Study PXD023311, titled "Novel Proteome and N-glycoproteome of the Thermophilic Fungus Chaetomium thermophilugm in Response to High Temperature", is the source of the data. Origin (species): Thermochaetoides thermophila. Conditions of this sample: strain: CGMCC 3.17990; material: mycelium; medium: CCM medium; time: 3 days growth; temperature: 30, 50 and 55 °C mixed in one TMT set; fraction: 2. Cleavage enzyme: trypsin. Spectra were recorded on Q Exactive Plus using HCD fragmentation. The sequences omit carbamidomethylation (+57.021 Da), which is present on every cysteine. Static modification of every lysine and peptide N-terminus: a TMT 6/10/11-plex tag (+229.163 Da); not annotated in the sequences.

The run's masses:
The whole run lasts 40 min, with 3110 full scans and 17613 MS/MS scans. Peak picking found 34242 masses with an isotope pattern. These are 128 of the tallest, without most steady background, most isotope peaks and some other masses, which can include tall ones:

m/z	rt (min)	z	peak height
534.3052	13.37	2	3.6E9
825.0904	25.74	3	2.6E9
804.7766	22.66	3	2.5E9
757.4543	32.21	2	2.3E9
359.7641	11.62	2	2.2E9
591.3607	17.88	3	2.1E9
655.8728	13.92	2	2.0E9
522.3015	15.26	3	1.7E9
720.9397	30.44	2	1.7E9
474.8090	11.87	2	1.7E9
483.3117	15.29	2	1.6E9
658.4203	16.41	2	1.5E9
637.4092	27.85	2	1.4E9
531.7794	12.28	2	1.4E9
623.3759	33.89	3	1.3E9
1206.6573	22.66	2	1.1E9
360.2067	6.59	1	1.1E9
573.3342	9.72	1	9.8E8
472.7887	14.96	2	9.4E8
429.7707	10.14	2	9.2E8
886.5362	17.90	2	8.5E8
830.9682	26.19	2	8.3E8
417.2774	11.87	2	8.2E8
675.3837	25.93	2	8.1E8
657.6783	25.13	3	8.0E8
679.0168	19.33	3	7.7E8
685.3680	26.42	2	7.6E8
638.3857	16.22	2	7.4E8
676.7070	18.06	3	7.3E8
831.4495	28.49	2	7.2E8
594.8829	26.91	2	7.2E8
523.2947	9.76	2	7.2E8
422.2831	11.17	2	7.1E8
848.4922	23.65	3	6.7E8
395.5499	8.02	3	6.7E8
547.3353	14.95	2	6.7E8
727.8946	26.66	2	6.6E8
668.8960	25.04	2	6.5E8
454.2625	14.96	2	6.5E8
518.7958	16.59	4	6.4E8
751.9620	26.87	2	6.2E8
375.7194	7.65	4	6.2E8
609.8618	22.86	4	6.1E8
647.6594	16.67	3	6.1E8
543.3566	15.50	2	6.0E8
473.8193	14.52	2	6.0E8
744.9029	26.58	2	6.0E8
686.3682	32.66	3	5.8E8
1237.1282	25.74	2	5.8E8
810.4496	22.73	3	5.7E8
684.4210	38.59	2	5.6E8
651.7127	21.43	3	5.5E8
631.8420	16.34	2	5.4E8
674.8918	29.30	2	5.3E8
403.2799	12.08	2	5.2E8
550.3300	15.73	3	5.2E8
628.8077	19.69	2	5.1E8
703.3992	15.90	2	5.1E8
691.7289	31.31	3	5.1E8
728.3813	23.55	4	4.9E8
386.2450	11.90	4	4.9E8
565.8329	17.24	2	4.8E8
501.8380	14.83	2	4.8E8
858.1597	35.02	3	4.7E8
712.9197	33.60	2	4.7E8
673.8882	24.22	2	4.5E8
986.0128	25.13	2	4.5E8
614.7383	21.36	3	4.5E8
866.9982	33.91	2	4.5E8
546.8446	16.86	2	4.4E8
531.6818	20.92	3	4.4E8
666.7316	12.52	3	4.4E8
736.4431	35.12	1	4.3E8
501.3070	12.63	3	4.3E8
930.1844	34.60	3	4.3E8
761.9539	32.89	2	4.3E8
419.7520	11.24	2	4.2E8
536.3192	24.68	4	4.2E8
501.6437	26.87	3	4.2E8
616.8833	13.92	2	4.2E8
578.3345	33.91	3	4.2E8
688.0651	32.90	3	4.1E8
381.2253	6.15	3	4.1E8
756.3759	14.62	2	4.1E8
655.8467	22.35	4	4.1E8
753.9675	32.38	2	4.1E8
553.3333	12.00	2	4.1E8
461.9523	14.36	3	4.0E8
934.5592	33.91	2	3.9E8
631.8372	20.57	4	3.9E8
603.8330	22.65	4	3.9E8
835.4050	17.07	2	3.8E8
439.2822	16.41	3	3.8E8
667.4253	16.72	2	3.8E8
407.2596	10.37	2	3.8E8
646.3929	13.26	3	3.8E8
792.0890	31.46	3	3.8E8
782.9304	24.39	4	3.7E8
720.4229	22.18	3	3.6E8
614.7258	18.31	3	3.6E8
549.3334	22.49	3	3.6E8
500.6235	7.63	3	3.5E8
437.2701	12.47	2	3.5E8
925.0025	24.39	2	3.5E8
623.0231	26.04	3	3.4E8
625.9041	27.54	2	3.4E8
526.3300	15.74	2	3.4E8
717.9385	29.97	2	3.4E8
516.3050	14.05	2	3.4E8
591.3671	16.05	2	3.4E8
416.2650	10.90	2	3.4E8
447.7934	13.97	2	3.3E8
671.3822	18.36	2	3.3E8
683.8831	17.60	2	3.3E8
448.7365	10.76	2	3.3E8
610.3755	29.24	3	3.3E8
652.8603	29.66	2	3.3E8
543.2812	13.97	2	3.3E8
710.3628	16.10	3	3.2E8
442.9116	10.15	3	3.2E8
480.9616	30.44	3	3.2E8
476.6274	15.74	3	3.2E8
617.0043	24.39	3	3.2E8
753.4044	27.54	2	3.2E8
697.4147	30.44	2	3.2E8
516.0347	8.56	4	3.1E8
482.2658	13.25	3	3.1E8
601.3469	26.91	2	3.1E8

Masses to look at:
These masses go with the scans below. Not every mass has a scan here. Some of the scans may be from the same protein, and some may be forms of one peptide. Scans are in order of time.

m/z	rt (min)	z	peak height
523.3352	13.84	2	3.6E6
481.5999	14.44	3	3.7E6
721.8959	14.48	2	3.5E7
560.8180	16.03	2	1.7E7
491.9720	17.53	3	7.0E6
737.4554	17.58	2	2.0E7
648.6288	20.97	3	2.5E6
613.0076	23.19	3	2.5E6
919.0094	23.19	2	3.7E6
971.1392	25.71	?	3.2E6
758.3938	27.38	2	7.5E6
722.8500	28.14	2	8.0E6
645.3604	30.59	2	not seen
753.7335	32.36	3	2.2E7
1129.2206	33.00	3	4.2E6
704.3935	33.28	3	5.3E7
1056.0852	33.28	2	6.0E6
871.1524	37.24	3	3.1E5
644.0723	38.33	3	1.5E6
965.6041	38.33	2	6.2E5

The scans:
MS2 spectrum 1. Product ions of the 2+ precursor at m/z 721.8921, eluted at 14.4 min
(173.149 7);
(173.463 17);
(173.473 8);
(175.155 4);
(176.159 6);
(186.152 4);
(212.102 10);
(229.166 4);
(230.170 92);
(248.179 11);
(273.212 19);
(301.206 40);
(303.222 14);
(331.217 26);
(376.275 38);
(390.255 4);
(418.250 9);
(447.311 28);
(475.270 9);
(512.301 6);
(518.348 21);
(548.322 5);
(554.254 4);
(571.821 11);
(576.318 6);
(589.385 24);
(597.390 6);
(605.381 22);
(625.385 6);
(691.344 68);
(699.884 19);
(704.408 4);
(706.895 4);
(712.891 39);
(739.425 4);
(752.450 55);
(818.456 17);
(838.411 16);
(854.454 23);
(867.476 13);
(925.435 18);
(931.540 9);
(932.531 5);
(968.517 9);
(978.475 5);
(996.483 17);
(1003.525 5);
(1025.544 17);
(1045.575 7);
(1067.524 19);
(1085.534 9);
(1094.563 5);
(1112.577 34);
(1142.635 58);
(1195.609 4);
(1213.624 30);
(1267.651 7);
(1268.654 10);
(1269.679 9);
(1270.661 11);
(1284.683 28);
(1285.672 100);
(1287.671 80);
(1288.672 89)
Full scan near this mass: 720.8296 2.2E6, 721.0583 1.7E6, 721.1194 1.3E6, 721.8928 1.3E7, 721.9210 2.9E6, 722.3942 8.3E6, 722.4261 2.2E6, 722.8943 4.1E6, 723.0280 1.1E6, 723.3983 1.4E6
Call: TSGTDFSAAK
P(correct): 0.90
Lower-ranked matches: nothing close
Protein: Endocytosis protein 3 (CTHT_0038390, G0S8K3, Chaetomium thermophilum)
Fragment matches:
230.170 whole tag
303.222 a1
331.217 b1
376.275 y1
390.255 a2
418.250 b2
447.311 y2
475.270 b3
518.348 y3
548.322 a4
576.318 b4
605.381 y4
691.344 b5
712.891 parent-H2O 2+
752.450 y5
838.411 b6
867.476 y6
925.435 b7
968.517 y7
978.475 b8-H2O
996.483 b8
1025.544 y8
1067.524 b9
1094.563 y9-H2O
1112.577 y9
Likely interfering peptide: APNINDAAAK/2 at m/z 721.92, with b3 512.301, y4 589.385, b4 625.385, y5 704.408, b5 739.425, y6 818.456, b6 854.454, y7 931.540, y8 1045.575, y9 1142.635

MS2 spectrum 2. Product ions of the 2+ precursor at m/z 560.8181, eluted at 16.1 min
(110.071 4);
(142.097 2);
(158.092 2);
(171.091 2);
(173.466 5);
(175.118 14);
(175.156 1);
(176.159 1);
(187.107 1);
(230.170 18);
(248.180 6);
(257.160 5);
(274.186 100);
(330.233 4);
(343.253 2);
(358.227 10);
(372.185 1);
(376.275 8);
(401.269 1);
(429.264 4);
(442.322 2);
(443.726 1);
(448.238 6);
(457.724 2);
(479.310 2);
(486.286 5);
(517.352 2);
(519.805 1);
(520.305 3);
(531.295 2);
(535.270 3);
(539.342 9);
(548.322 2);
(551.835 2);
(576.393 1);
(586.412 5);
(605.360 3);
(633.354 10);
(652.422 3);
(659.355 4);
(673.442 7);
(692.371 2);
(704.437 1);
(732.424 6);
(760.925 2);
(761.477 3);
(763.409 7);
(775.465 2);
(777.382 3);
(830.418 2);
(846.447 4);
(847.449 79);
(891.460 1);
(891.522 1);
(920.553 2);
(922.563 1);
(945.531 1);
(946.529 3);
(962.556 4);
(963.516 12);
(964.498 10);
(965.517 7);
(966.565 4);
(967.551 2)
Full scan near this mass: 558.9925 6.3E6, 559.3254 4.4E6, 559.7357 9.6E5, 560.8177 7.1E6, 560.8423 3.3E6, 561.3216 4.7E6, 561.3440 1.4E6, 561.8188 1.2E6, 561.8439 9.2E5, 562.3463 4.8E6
Call: QAGFVDVR
P(correct): 0.99
Lower-ranked matches: nothing close
Protein: Methyltransferase domain-containing protein (CTHT_0044530, G0S947, Chaetomium thermophilum)
Fragment matches:
158.092 y1-NH3
175.118 y1
230.170 whole tag
257.160 y2-NH3
274.186 y2
330.233 a1
358.227 b1
372.185 y3-NH3
401.269 a2
429.264 b2
486.286 b3
605.360 a4
633.354 b4
692.371 y6
732.424 b5
763.409 y7
830.418 b6-NH3
847.449 b6

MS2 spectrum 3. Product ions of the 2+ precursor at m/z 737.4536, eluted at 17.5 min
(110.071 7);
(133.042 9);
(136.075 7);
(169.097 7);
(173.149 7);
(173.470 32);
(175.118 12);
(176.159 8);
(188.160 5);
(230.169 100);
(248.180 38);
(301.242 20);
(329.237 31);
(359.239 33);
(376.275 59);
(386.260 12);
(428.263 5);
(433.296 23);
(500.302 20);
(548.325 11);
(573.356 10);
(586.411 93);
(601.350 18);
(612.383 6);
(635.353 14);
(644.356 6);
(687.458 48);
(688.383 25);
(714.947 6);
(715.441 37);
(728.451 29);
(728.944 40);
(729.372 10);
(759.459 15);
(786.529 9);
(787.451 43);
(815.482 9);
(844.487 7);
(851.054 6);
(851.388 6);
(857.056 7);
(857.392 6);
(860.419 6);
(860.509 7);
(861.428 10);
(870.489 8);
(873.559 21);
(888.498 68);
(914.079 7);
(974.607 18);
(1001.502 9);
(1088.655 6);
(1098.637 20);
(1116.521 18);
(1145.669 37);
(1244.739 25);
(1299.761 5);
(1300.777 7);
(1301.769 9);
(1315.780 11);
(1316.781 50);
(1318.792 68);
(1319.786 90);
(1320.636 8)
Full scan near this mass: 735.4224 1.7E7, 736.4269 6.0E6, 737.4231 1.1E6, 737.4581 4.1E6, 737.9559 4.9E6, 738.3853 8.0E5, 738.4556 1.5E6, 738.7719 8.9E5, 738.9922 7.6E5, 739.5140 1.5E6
Call: VGNTSVTPLK
P(correct): 0.99
Lower-ranked matches: nothing close
Protein: Tubulin-tyrosine ligase-like protein (CTHT_0042910, G0SAN5, Chaetomium thermophilum)
Fragment matches:
230.169 whole tag
301.242 a1
329.237 b1
376.275 y1
386.260 b2
500.302 b3
573.356 a4
586.411 y3
601.350 b4
687.458 y4
688.383 b5
728.451 parent-H2O 2+
728.944 parent-NH3 2+
759.459 a6
786.529 y5
787.451 b6
870.489 b7-H2O
873.559 y6
888.498 b7
974.607 y7
1088.655 y8
1098.637 b9
1145.669 y9

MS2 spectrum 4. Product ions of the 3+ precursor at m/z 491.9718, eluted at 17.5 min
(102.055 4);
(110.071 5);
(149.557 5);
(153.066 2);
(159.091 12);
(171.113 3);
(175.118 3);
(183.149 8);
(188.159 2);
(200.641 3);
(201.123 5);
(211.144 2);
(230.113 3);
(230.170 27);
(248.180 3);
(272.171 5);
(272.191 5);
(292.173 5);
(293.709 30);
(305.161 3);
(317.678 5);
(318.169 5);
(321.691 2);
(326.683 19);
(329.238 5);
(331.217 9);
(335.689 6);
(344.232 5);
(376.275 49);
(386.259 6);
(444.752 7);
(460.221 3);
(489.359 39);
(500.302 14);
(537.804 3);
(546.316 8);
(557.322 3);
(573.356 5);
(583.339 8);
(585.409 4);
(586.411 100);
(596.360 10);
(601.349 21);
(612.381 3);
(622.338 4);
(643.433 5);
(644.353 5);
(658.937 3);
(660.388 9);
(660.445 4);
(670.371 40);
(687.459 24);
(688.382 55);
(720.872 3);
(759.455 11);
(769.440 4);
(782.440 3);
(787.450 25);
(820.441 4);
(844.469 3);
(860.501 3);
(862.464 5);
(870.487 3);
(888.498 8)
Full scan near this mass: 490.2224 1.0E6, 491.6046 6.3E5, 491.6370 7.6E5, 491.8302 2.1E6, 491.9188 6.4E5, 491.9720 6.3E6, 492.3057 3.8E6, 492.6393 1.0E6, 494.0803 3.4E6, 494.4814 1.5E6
Same neutral mass as scan 3, at another charge and at about the same time. Recurring here: that scan's b3, b4, b5, b6, b7, y1, y3 and y4.
Call: VGNTSVTPLK
P(correct): 0.99
Lower-ranked matches: nothing close
Protein: Tubulin-tyrosine ligase-like protein (CTHT_0042910, G0SAN5, Chaetomium thermophilum)
Fragment matches:
183.149 int(PL-CO)
201.123 int(VT)
211.144 int(PL)
230.170 whole tag
293.709 y3 2+
329.238 b1
344.232 y4 2+
376.275 y1
386.259 b2
489.359 y2
500.302 b3
573.356 a4
583.339 b4-H2O
586.411 y3
601.349 b4
660.388 a5
670.371 b5-H2O
687.459 y4
688.382 b5
759.455 a6
769.440 b6-H2O
787.450 b6
860.501 a7
870.487 b7-H2O
888.498 b7

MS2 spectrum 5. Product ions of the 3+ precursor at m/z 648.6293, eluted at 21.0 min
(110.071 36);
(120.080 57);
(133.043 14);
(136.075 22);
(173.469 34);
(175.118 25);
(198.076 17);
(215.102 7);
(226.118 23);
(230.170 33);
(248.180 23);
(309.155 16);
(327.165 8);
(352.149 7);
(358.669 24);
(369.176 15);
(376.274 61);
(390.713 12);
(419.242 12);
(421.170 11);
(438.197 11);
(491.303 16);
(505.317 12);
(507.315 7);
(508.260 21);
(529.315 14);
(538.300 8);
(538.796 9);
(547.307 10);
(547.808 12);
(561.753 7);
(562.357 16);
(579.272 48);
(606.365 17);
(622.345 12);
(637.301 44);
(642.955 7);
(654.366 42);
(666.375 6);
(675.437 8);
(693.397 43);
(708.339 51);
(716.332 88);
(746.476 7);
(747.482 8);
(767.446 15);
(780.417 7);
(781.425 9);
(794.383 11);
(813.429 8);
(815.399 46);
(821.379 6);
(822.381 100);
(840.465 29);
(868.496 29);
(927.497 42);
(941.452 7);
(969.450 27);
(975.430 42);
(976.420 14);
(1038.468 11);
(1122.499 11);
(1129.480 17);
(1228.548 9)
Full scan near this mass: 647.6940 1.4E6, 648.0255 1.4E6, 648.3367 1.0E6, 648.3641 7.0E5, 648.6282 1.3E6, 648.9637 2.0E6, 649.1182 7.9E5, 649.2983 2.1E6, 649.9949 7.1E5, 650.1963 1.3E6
Call: YDEANFCVHCMIR
P(correct): 0.99
Lower-ranked matches: nothing close
Protein: Palmitoyltransferase (CTHT_0022030, G0S400, Chaetomium thermophilum)
Fragment matches:
110.071 H immonium
120.080 F immonium
133.043 C(cam) immonium
136.075 Y immonium
175.118 y1
230.170 whole tag
358.669 y5 2+
419.242 y3
508.260 b2
561.753 y8 2+
579.272 y4
637.301 b3
642.955 parent-NH3 3+
708.339 b4
716.332 y5
794.383 a5
815.399 y6
822.381 b5
941.452 a6
969.450 b6
975.430 y7
1122.499 y8
1129.480 b7
1228.548 b8

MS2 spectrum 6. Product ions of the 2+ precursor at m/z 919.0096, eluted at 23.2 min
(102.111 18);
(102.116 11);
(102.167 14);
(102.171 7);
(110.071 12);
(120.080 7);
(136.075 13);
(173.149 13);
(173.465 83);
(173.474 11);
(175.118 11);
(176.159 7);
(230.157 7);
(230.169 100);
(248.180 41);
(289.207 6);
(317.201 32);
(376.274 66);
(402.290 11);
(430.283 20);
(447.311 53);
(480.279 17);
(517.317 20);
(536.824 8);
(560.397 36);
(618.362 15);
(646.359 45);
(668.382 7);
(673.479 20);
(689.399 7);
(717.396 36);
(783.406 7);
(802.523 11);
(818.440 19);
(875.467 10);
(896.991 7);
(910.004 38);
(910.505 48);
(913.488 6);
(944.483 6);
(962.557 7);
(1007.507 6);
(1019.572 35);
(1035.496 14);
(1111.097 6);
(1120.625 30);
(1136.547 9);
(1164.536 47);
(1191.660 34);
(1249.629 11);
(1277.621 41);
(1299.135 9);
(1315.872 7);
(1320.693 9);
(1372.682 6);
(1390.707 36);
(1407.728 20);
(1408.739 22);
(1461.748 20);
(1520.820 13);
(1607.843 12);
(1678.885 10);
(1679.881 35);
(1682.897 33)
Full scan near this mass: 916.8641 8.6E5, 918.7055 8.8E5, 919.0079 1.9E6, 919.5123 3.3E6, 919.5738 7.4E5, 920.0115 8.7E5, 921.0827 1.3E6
Call: SLSEATGCEILAK
P(correct): 0.99
Lower-ranked matches: nothing close
Protein: Cysteine synthase 2 (CTHT_0060870, G0SF56, Chaetomium thermophilum)
Fragment matches:
230.169 whole tag
289.207 a1
317.201 b1
376.274 y1
402.290 a2
430.283 b2
447.311 y2
517.317 b3
560.397 y3
618.362 a4
646.359 b4
673.479 y4
689.399 a5
717.396 b5
802.523 y5
818.440 b6
875.467 b7
910.004 parent-H2O 2+
910.505 parent-NH3 2+
962.557 y6
1007.507 a8
1019.572 y7
1035.496 b8
1120.625 y8
1136.547 a9
1164.536 b9
1191.660 y9
1249.629 a10
1277.621 b10
1320.693 y10
1372.682 b11-H2O
1390.707 b11
1407.728 y11
1408.739 y11 isotope
1461.748 b12
1520.820 y12

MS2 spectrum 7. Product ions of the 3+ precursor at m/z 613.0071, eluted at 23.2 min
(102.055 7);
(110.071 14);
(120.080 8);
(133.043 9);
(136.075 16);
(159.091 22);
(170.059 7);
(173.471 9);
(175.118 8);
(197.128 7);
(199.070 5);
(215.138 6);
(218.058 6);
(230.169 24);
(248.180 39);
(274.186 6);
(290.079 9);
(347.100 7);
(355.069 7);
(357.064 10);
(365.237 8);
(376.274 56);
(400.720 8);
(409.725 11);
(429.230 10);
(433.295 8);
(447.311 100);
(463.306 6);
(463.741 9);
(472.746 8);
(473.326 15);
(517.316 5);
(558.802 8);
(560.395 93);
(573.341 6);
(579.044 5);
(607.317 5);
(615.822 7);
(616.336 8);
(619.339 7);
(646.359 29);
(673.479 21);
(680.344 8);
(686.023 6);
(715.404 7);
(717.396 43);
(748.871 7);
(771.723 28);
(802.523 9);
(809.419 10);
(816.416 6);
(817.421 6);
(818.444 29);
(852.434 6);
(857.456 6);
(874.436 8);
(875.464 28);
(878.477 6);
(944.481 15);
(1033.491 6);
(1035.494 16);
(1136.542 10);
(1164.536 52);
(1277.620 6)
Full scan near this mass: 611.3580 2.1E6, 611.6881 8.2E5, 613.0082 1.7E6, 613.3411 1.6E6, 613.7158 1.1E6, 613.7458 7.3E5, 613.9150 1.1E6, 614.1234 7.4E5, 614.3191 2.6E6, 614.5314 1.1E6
Same neutral mass as scan 6, in a different charge state and at about the same time. The peaks in common include scan 6's b8, b9, b10, y1, y2, y3, y4 and y5.
Call: SLSEATGCEILAK
P(correct): 0.99
Lower-ranked matches: nothing close
Protein: Cysteine synthase 2 (CTHT_0060870, G0SF56, Chaetomium thermophilum)
Fragment matches:
102.055 E immonium
133.043 C(cam) immonium
218.058 int(GC)
230.169 whole tag
290.079 int(CE)
347.100 int(GCE)
376.274 y1
447.311 y2
517.316 b3
560.395 y3
646.359 b4
673.479 y4
717.396 b5
802.523 y5
818.444 b6
857.456 b7-H2O
875.464 b7
1035.494 b8
1136.542 a9
1164.536 b9
1277.620 b10

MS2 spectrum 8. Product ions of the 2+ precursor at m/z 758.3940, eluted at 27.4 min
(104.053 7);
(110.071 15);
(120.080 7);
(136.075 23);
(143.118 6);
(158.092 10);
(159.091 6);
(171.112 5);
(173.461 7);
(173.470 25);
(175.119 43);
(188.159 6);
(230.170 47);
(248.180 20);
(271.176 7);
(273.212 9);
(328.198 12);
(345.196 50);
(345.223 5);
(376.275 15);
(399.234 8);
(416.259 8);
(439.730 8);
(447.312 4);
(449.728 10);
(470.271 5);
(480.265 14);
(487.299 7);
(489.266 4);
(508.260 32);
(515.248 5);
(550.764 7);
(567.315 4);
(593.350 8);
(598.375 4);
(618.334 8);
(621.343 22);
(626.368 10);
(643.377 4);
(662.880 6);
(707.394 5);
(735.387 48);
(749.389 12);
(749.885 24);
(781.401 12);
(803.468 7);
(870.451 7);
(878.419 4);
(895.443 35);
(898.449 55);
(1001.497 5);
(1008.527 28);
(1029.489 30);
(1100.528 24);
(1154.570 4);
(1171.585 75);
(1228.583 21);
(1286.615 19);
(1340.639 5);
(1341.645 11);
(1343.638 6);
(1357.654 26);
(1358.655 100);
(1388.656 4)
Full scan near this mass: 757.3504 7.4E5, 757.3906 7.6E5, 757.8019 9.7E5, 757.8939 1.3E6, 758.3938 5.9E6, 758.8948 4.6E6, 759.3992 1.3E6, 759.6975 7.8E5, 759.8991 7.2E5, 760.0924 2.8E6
Call: DYINYMAAGLR
P(correct): 0.99
Lower-ranked matches: nothing close
Protein: Methyltransferase domain-containing protein (CTHT_0044530, G0S947, Chaetomium thermophilum)
Fragment matches:
104.053 M immonium
136.075 Y immonium
143.118 int(GL-CO)
158.092 y1-NH3
171.112 int(GL)
175.119 y1
230.170 whole tag
271.176 y2-NH3
328.198 y3-NH3
345.196 b1
345.223 y3
399.234 y4-NH3
416.259 y4
470.271 y5-NH3
480.265 a2
487.299 y5
508.260 b2
593.350 a3
618.334 y6
621.343 b3
707.394 a4
735.387 b4
749.389 parent-H2O 2+
749.885 parent-NH3 2+
781.401 y7
870.451 a5
878.419 y8-NH3
895.443 y8
898.449 b5
1001.497 a6
1008.527 y9
1029.489 b6
1100.528 b7
1154.570 y10-NH3
1228.583 b9

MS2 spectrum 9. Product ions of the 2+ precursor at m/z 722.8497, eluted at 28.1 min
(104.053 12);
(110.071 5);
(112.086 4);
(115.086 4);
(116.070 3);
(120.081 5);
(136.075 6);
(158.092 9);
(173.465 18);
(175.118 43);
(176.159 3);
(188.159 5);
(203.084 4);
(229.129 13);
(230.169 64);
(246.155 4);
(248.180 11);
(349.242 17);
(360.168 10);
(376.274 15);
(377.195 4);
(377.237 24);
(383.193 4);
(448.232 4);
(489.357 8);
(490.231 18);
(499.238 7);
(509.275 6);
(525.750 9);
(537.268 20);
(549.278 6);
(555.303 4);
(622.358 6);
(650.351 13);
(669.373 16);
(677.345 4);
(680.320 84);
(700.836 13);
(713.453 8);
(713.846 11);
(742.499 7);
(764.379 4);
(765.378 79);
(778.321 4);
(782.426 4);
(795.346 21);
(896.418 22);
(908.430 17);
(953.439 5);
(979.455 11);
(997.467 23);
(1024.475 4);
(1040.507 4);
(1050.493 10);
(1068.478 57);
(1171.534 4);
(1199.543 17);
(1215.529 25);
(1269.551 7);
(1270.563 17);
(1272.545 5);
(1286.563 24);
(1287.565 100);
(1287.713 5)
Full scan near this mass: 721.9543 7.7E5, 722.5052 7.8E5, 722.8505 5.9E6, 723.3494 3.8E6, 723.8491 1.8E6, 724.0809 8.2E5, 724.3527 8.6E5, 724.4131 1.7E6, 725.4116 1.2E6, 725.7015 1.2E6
Call: FCIDMTAMAR
P(correct): 0.99
Lower-ranked matches: nothing close
Protein: Putative heat shock protein (CTHT_0022720, G0S4G4, Chaetomium thermophilum)
Fragment matches:
104.053 M immonium
112.086 R-NH3 immonium
120.081 F immonium
158.092 y1-NH3
175.118 y1
203.084 int(AM)
229.129 y2-NH3
230.169 whole tag
246.155 y2
349.242 a1
360.168 y3-NH3
377.195 y3
377.237 b1
448.232 y4
509.275 a2
537.268 b2
549.278 y5
622.358 a3
650.351 b3
680.320 y6
713.846 parent-H2O 2+
765.378 b4
778.321 y7-NH3
795.346 y7
896.418 b5
908.430 y8
979.455 b6-H2O
997.467 b6
1050.493 b7-H2O
1199.543 b8

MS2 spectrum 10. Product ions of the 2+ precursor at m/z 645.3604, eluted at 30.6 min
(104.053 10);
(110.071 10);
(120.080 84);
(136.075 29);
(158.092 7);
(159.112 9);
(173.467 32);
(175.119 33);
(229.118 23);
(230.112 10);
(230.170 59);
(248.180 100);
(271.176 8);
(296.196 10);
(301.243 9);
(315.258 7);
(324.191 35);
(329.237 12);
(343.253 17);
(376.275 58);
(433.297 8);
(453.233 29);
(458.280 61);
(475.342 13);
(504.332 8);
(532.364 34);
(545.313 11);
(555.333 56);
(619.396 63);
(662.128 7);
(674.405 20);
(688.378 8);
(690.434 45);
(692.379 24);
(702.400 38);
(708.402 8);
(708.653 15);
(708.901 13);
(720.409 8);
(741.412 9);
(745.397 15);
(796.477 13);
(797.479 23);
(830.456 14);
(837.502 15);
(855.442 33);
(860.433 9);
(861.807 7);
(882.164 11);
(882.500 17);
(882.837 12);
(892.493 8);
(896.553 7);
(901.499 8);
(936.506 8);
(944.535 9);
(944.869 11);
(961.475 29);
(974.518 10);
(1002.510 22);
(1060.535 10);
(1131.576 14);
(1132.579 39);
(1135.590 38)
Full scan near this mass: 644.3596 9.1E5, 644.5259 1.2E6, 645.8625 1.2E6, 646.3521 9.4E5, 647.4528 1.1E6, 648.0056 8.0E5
Call: VSEFYFLR
P(correct): 0.85
Lower-ranked matches: nothing close
Protein: Mannosyltransferase (CTHT_0036170, G0S7A6, Chaetomium thermophilum)
Fragment matches:
120.080 F immonium
136.075 Y immonium
158.092 y1-NH3
175.119 y1
230.170 whole tag
271.176 y2-NH3
301.243 a1
329.237 b1
545.313 b3
692.379 b4
745.397 y5
855.442 b5
961.475 y7
974.518 a6
1002.510 b6

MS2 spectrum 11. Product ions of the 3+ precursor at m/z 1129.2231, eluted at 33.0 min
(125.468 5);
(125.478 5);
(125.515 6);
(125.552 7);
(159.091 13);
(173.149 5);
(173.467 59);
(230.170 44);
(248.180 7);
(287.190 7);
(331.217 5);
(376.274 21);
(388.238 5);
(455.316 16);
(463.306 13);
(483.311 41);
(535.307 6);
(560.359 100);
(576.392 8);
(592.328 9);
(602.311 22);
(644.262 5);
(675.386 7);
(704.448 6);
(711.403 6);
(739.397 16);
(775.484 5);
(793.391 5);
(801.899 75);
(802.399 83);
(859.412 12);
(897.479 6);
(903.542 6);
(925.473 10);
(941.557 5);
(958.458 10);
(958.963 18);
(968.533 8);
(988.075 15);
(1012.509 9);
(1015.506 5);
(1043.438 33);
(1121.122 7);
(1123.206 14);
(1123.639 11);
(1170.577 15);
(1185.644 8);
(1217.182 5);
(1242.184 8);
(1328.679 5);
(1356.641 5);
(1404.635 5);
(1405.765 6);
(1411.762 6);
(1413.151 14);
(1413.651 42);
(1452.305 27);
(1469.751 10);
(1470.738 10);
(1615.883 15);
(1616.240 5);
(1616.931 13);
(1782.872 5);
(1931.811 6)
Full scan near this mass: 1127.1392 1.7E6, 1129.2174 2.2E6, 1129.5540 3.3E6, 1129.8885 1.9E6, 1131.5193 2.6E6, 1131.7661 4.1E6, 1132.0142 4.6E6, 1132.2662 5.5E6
Call: TGFGFWSGTWLPTN[+0.9840]GLNDRNEEDPSK selected as M+1
P(correct): 0.90
Lower-ranked matches: nothing close
Protein: Mannosyltransferase (CTHT_0036170, G0S7A6, Chaetomium thermophilum)
Fragment matches:
159.091 W immonium
230.170 whole tag
331.217 b1
376.274 y1
388.238 b2
463.306 y2
535.307 b3
560.359 y3
592.328 b4
602.311 y8 2+
675.386 y4
711.403 a5
739.397 b5
793.391 y12-NH3 2+
801.899 y12 2+
802.399 y12 2+ isotope
859.412 y13 2+
897.479 a6
925.473 b6
958.458 y15 2+
958.963 y15 2+ isotope
1012.509 b7
1123.206 parent-NH3 3+
1170.577 b9
1356.641 b10
1404.635 b23-NH3 2+
1413.151 b23 2+
1413.651 b23 2+ isotope
1469.751 b11
1782.872 b14

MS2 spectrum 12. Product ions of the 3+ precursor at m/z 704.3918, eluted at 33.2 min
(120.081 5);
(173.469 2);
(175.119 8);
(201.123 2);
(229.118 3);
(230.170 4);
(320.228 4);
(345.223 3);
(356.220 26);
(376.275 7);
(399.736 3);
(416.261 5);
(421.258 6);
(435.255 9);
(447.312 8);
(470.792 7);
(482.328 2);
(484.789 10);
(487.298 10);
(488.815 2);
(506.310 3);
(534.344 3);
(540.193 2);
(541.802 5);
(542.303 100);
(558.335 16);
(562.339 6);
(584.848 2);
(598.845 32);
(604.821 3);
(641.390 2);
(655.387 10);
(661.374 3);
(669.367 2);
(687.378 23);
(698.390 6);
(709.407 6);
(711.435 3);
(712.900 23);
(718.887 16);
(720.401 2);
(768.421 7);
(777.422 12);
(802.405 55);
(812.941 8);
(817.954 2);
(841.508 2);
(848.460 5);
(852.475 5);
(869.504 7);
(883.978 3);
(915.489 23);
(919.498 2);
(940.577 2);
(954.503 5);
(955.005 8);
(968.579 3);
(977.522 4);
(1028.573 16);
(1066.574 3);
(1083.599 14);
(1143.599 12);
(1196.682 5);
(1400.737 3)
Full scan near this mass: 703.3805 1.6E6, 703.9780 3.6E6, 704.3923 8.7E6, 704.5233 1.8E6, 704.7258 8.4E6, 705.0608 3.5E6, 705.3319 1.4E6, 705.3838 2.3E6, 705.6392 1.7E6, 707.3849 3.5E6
Call: RLPDSAVDLIDEAAAAVR
P(correct): 0.99
Lower-ranked matches: nothing close
Protein: Putative heat shock protein (CTHT_0022720, G0S4G4, Chaetomium thermophilum)
Fragment matches:
175.119 y1
201.123 int(DL-CO)
229.118 int(DL)
230.170 whole tag
345.223 y3
356.220 b4 2+
399.736 b5 2+
416.261 y4
435.255 b6 2+
482.328 b2-NH3
484.789 b7 2+
487.298 y5
542.303 b8 2+
558.335 y6
598.845 b9 2+
655.387 b10 2+
669.367 y7-H2O
687.378 y7
698.390 parent-H2O 3+
711.435 b4
712.900 b11 2+
768.421 b12-H2O 2+
777.422 b12 2+
802.405 y8
812.941 b13 2+
841.508 a6
848.460 b14 2+
852.475 b6-NH3
869.504 b6
883.978 b15 2+
915.489 y9
919.498 b16 2+
940.577 a7
968.579 b7
1028.573 y10
1066.574 b8-NH3
1083.599 b8
1143.599 y11
1196.682 b9
1400.737 y14

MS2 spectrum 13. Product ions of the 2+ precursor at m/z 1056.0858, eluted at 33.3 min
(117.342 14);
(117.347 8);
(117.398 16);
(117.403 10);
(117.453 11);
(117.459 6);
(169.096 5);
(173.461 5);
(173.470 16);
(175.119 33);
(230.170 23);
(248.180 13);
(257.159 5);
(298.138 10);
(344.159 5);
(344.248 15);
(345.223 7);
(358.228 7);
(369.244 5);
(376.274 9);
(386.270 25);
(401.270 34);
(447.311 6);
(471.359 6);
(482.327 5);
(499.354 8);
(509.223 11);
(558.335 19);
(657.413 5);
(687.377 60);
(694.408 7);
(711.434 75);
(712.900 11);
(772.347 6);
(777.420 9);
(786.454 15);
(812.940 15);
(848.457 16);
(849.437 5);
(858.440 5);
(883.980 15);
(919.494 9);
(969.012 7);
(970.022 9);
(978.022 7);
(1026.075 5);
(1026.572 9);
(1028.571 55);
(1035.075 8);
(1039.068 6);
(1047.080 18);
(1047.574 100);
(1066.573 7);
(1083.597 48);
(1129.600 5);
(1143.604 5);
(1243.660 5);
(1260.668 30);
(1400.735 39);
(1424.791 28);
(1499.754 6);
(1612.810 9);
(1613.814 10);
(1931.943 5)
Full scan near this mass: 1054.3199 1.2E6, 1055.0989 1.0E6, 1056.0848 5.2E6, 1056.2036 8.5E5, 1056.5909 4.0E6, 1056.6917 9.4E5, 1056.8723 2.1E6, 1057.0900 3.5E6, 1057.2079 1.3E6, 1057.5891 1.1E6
Same neutral mass as scan 12, in a different charge state and at about the same time. Shared peaks include that scan's b16 2+, y1, y3, y6, y7, y10, y11 and y14.
Call: RLPDSAVDLIDEAAAAVR
P(correct): 0.99
Lower-ranked matches: nothing close
Protein: Putative heat shock protein (CTHT_0022720, G0S4G4, Chaetomium thermophilum)
Fragment matches:
175.119 y1
230.170 whole tag
257.159 y2-NH3
345.223 y3
386.270 b1
471.359 a2
482.327 b2-NH3
499.354 b2
558.335 y6
687.377 y7
694.408 b4-NH3
711.434 b4
712.900 b11 2+
777.420 b12 2+
812.940 b13 2+
848.457 b14 2+
883.980 b15 2+
919.494 b16 2+
1028.571 y10
1047.080 parent-H2O 2+
1047.574 parent-NH3 2+
1066.573 b8-NH3
1083.597 b8
1143.604 y11
1400.735 y14
1424.791 b11
1612.810 y16
1613.814 y16 isotope

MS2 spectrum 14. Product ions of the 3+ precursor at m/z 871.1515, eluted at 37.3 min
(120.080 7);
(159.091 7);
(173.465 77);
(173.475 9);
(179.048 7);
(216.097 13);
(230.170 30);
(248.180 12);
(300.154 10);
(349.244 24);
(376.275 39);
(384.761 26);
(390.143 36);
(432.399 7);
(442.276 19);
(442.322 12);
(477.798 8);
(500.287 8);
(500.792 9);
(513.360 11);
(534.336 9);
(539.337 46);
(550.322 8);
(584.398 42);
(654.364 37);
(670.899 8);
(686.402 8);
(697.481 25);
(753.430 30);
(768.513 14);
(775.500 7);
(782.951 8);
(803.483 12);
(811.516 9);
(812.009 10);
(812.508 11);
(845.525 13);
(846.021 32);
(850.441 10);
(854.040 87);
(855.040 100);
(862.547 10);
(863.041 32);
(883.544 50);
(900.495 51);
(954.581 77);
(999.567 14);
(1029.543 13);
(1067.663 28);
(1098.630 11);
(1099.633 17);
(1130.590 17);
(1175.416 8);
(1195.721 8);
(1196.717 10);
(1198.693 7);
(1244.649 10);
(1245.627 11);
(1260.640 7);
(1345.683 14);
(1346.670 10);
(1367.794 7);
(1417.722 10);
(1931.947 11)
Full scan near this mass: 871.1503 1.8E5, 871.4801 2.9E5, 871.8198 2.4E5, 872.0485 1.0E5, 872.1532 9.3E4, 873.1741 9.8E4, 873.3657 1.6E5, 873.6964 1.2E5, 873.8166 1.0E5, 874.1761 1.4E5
Call: LVAALADALQATNTEFVDYK
P(correct): 0.99
Lower-ranked matches: nothing close
Protein: Phosphoacetylglucosamine mutase (CTHT_0052760, G0SDR9, Chaetomium thermophilum)
Fragment matches:
120.080 F immonium
216.097 int(TN)
230.170 whole tag
300.154 int(LAD)
376.275 y1
442.322 b2
513.360 b3
539.337 y2
584.398 b4
654.364 y3
697.481 b5
753.430 y4
768.513 b6
883.544 b7
900.495 y5
954.581 b8
1029.543 y6
1067.663 b9
1130.590 y7
1195.721 b10
1196.717 b10 isotope
1345.683 y9
1367.794 b12

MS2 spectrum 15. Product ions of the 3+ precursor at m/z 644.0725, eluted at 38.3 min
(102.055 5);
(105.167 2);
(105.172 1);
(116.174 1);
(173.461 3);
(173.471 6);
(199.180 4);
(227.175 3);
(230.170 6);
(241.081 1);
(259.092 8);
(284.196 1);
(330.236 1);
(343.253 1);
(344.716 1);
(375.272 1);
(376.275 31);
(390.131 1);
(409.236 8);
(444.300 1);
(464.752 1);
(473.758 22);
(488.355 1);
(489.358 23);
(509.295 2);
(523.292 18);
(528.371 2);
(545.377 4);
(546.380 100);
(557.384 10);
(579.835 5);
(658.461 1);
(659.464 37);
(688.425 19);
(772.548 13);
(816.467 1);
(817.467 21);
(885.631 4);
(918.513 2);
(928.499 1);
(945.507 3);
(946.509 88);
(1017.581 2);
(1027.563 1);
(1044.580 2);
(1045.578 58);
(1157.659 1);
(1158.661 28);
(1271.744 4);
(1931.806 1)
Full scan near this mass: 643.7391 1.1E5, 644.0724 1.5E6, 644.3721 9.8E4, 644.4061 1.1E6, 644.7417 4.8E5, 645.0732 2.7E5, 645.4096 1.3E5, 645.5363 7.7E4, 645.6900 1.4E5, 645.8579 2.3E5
Call: LTLMEEVLLLGLK
P(correct): 0.99
Lower-ranked matches: nothing close
Protein: Vacuolar protein sorting-associated protein 74 (CTHT_0017380, G0S2I8, Chaetomium thermophilum)
Fragment matches:
102.055 E immonium
199.180 int(LL-CO)
227.175 int(LL)
230.170 whole tag
241.081 int(EE-H2O)
259.092 int(EE)
284.196 int(LLG)
330.236 y4 2+
343.253 b1
376.275 y1
390.131 int(MEE)
444.300 b2
489.358 y2
528.371 y3-H2O
546.380 y3
557.384 b3
659.464 y4
688.425 b4
772.548 y5
817.467 b5
885.631 y6
918.513 a6
928.499 b6-H2O
946.509 b6
1017.581 a7
1027.563 b7-H2O
1045.578 b7
1158.661 b8
1271.744 b9

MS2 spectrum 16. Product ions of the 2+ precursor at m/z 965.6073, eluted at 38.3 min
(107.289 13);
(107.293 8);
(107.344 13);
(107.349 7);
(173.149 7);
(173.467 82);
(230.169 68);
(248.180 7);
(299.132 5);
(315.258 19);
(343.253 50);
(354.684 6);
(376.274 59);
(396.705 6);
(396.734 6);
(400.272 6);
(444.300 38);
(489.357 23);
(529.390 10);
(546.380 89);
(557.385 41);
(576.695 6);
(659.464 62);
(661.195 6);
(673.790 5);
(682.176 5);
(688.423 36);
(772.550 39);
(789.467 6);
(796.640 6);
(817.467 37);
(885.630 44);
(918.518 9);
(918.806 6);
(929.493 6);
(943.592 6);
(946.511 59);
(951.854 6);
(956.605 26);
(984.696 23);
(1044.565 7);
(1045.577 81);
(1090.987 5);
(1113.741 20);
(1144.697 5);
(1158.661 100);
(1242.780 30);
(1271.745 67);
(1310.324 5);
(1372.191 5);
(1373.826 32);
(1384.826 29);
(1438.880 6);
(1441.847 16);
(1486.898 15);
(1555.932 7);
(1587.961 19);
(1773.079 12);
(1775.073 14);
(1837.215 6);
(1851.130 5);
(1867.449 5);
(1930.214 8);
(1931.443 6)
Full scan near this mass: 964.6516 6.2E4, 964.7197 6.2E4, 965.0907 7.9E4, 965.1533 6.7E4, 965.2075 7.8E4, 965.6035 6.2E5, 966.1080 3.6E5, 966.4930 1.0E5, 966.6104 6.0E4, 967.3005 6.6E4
Same neutral mass as scan 15, at another charge and at about the same time. Shared peaks include that scan's b8, b9, y1, y2, y3, y4, y5 and y6.
Call: LTLMEEVLLLGLK
P(correct): 0.99
Lower-ranked matches: nothing close
Protein: Vacuolar protein sorting-associated protein 74 (CTHT_0017380, G0S2I8, Chaetomium thermophilum)
Fragment matches:
230.169 whole tag
315.258 a1
343.253 b1
376.274 y1
444.300 b2
489.357 y2
529.390 a3
546.380 y3
557.385 b3
659.464 y4
688.423 b4
772.550 y5
789.467 a5
817.467 b5
885.630 y6
918.518 a6
946.511 b6
956.605 parent-H2O 2+
984.696 y7
1045.577 b7
1113.741 y8
1158.661 b8
1242.780 y9
1271.745 b9
1373.826 y10
1384.826 b10
1441.847 b11
1486.898 y11
1587.961 y12

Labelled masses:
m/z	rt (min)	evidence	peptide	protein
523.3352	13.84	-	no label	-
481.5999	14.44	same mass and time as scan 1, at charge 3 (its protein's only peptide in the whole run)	TSGTDFSAAK	Endocytosis protein 3 (G0S8K3) (rests on one peptide)
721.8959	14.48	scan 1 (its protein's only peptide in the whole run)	TSGTDFSAAK	Endocytosis protein 3 (G0S8K3) (rests on one peptide)
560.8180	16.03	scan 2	QAGFVDVR	Methyltransferase domain-containing protein (G0S947)
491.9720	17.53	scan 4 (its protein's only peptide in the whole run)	VGNTSVTPLK	Tubulin-tyrosine ligase-like protein (G0SAN5) (rests on one peptide)
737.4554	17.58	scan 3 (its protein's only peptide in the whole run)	VGNTSVTPLK	Tubulin-tyrosine ligase-like protein (G0SAN5) (rests on one peptide)
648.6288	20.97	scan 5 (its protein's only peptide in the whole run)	YDEANFCVHCMIR	Palmitoyltransferase (G0S400) (rests on one peptide)
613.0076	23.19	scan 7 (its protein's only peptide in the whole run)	SLSEATGCEILAK	Cysteine synthase 2 (G0SF56) (rests on one peptide)
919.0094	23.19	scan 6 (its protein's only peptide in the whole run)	SLSEATGCEILAK	Cysteine synthase 2 (G0SF56) (rests on one peptide)
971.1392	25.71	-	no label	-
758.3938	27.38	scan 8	DYINYMAAGLR	Methyltransferase domain-containing protein (G0S947)
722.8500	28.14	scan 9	FCIDMTAMAR	Putative heat shock protein (G0S4G4)
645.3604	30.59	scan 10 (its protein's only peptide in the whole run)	VSEFYFLR	Mannosyltransferase (G0S7A6) (rests on one peptide)
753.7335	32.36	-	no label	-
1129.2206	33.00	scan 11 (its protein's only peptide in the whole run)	TGFGFWSGTWLPTN[+0.9840]GLNDRNEEDPSK selected as M+1	Mannosyltransferase (G0S7A6) (rests on one peptide)
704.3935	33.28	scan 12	RLPDSAVDLIDEAAAAVR	Putative heat shock protein (G0S4G4)
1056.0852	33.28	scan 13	RLPDSAVDLIDEAAAAVR	Putative heat shock protein (G0S4G4)
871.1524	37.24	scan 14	LVAALADALQATNTEFVDYK	Phosphoacetylglucosamine mutase (G0SDR9)
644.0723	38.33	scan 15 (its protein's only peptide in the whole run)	LTLMEEVLLLGLK	Vacuolar protein sorting-associated protein 74 (G0S2I8) (rests on one peptide)
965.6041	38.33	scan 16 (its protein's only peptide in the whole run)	LTLMEEVLLLGLK	Vacuolar protein sorting-associated protein 74 (G0S2I8) (rests on one peptide)

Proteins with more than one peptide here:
- Scans 2 and 8: 2 peptides of Methyltransferase domain-containing protein (CTHT_0044530, G0S947, Chaetomium thermophilum). These scans cover residues 347-357 and 375-382 of its 463 residues.
- Scans 9, 12 and 13: 2 peptides of Putative heat shock protein (CTHT_0022720, G0S4G4, Chaetomium thermophilum). These scans cover residues 181-190 and 403-420 of its 926 residues.
- Scans 10 and 11: 2 peptides of Mannosyltransferase (CTHT_0036170, G0S7A6, Chaetomium thermophilum). These scans cover residues 117-124 and 494-519 of its 603 residues.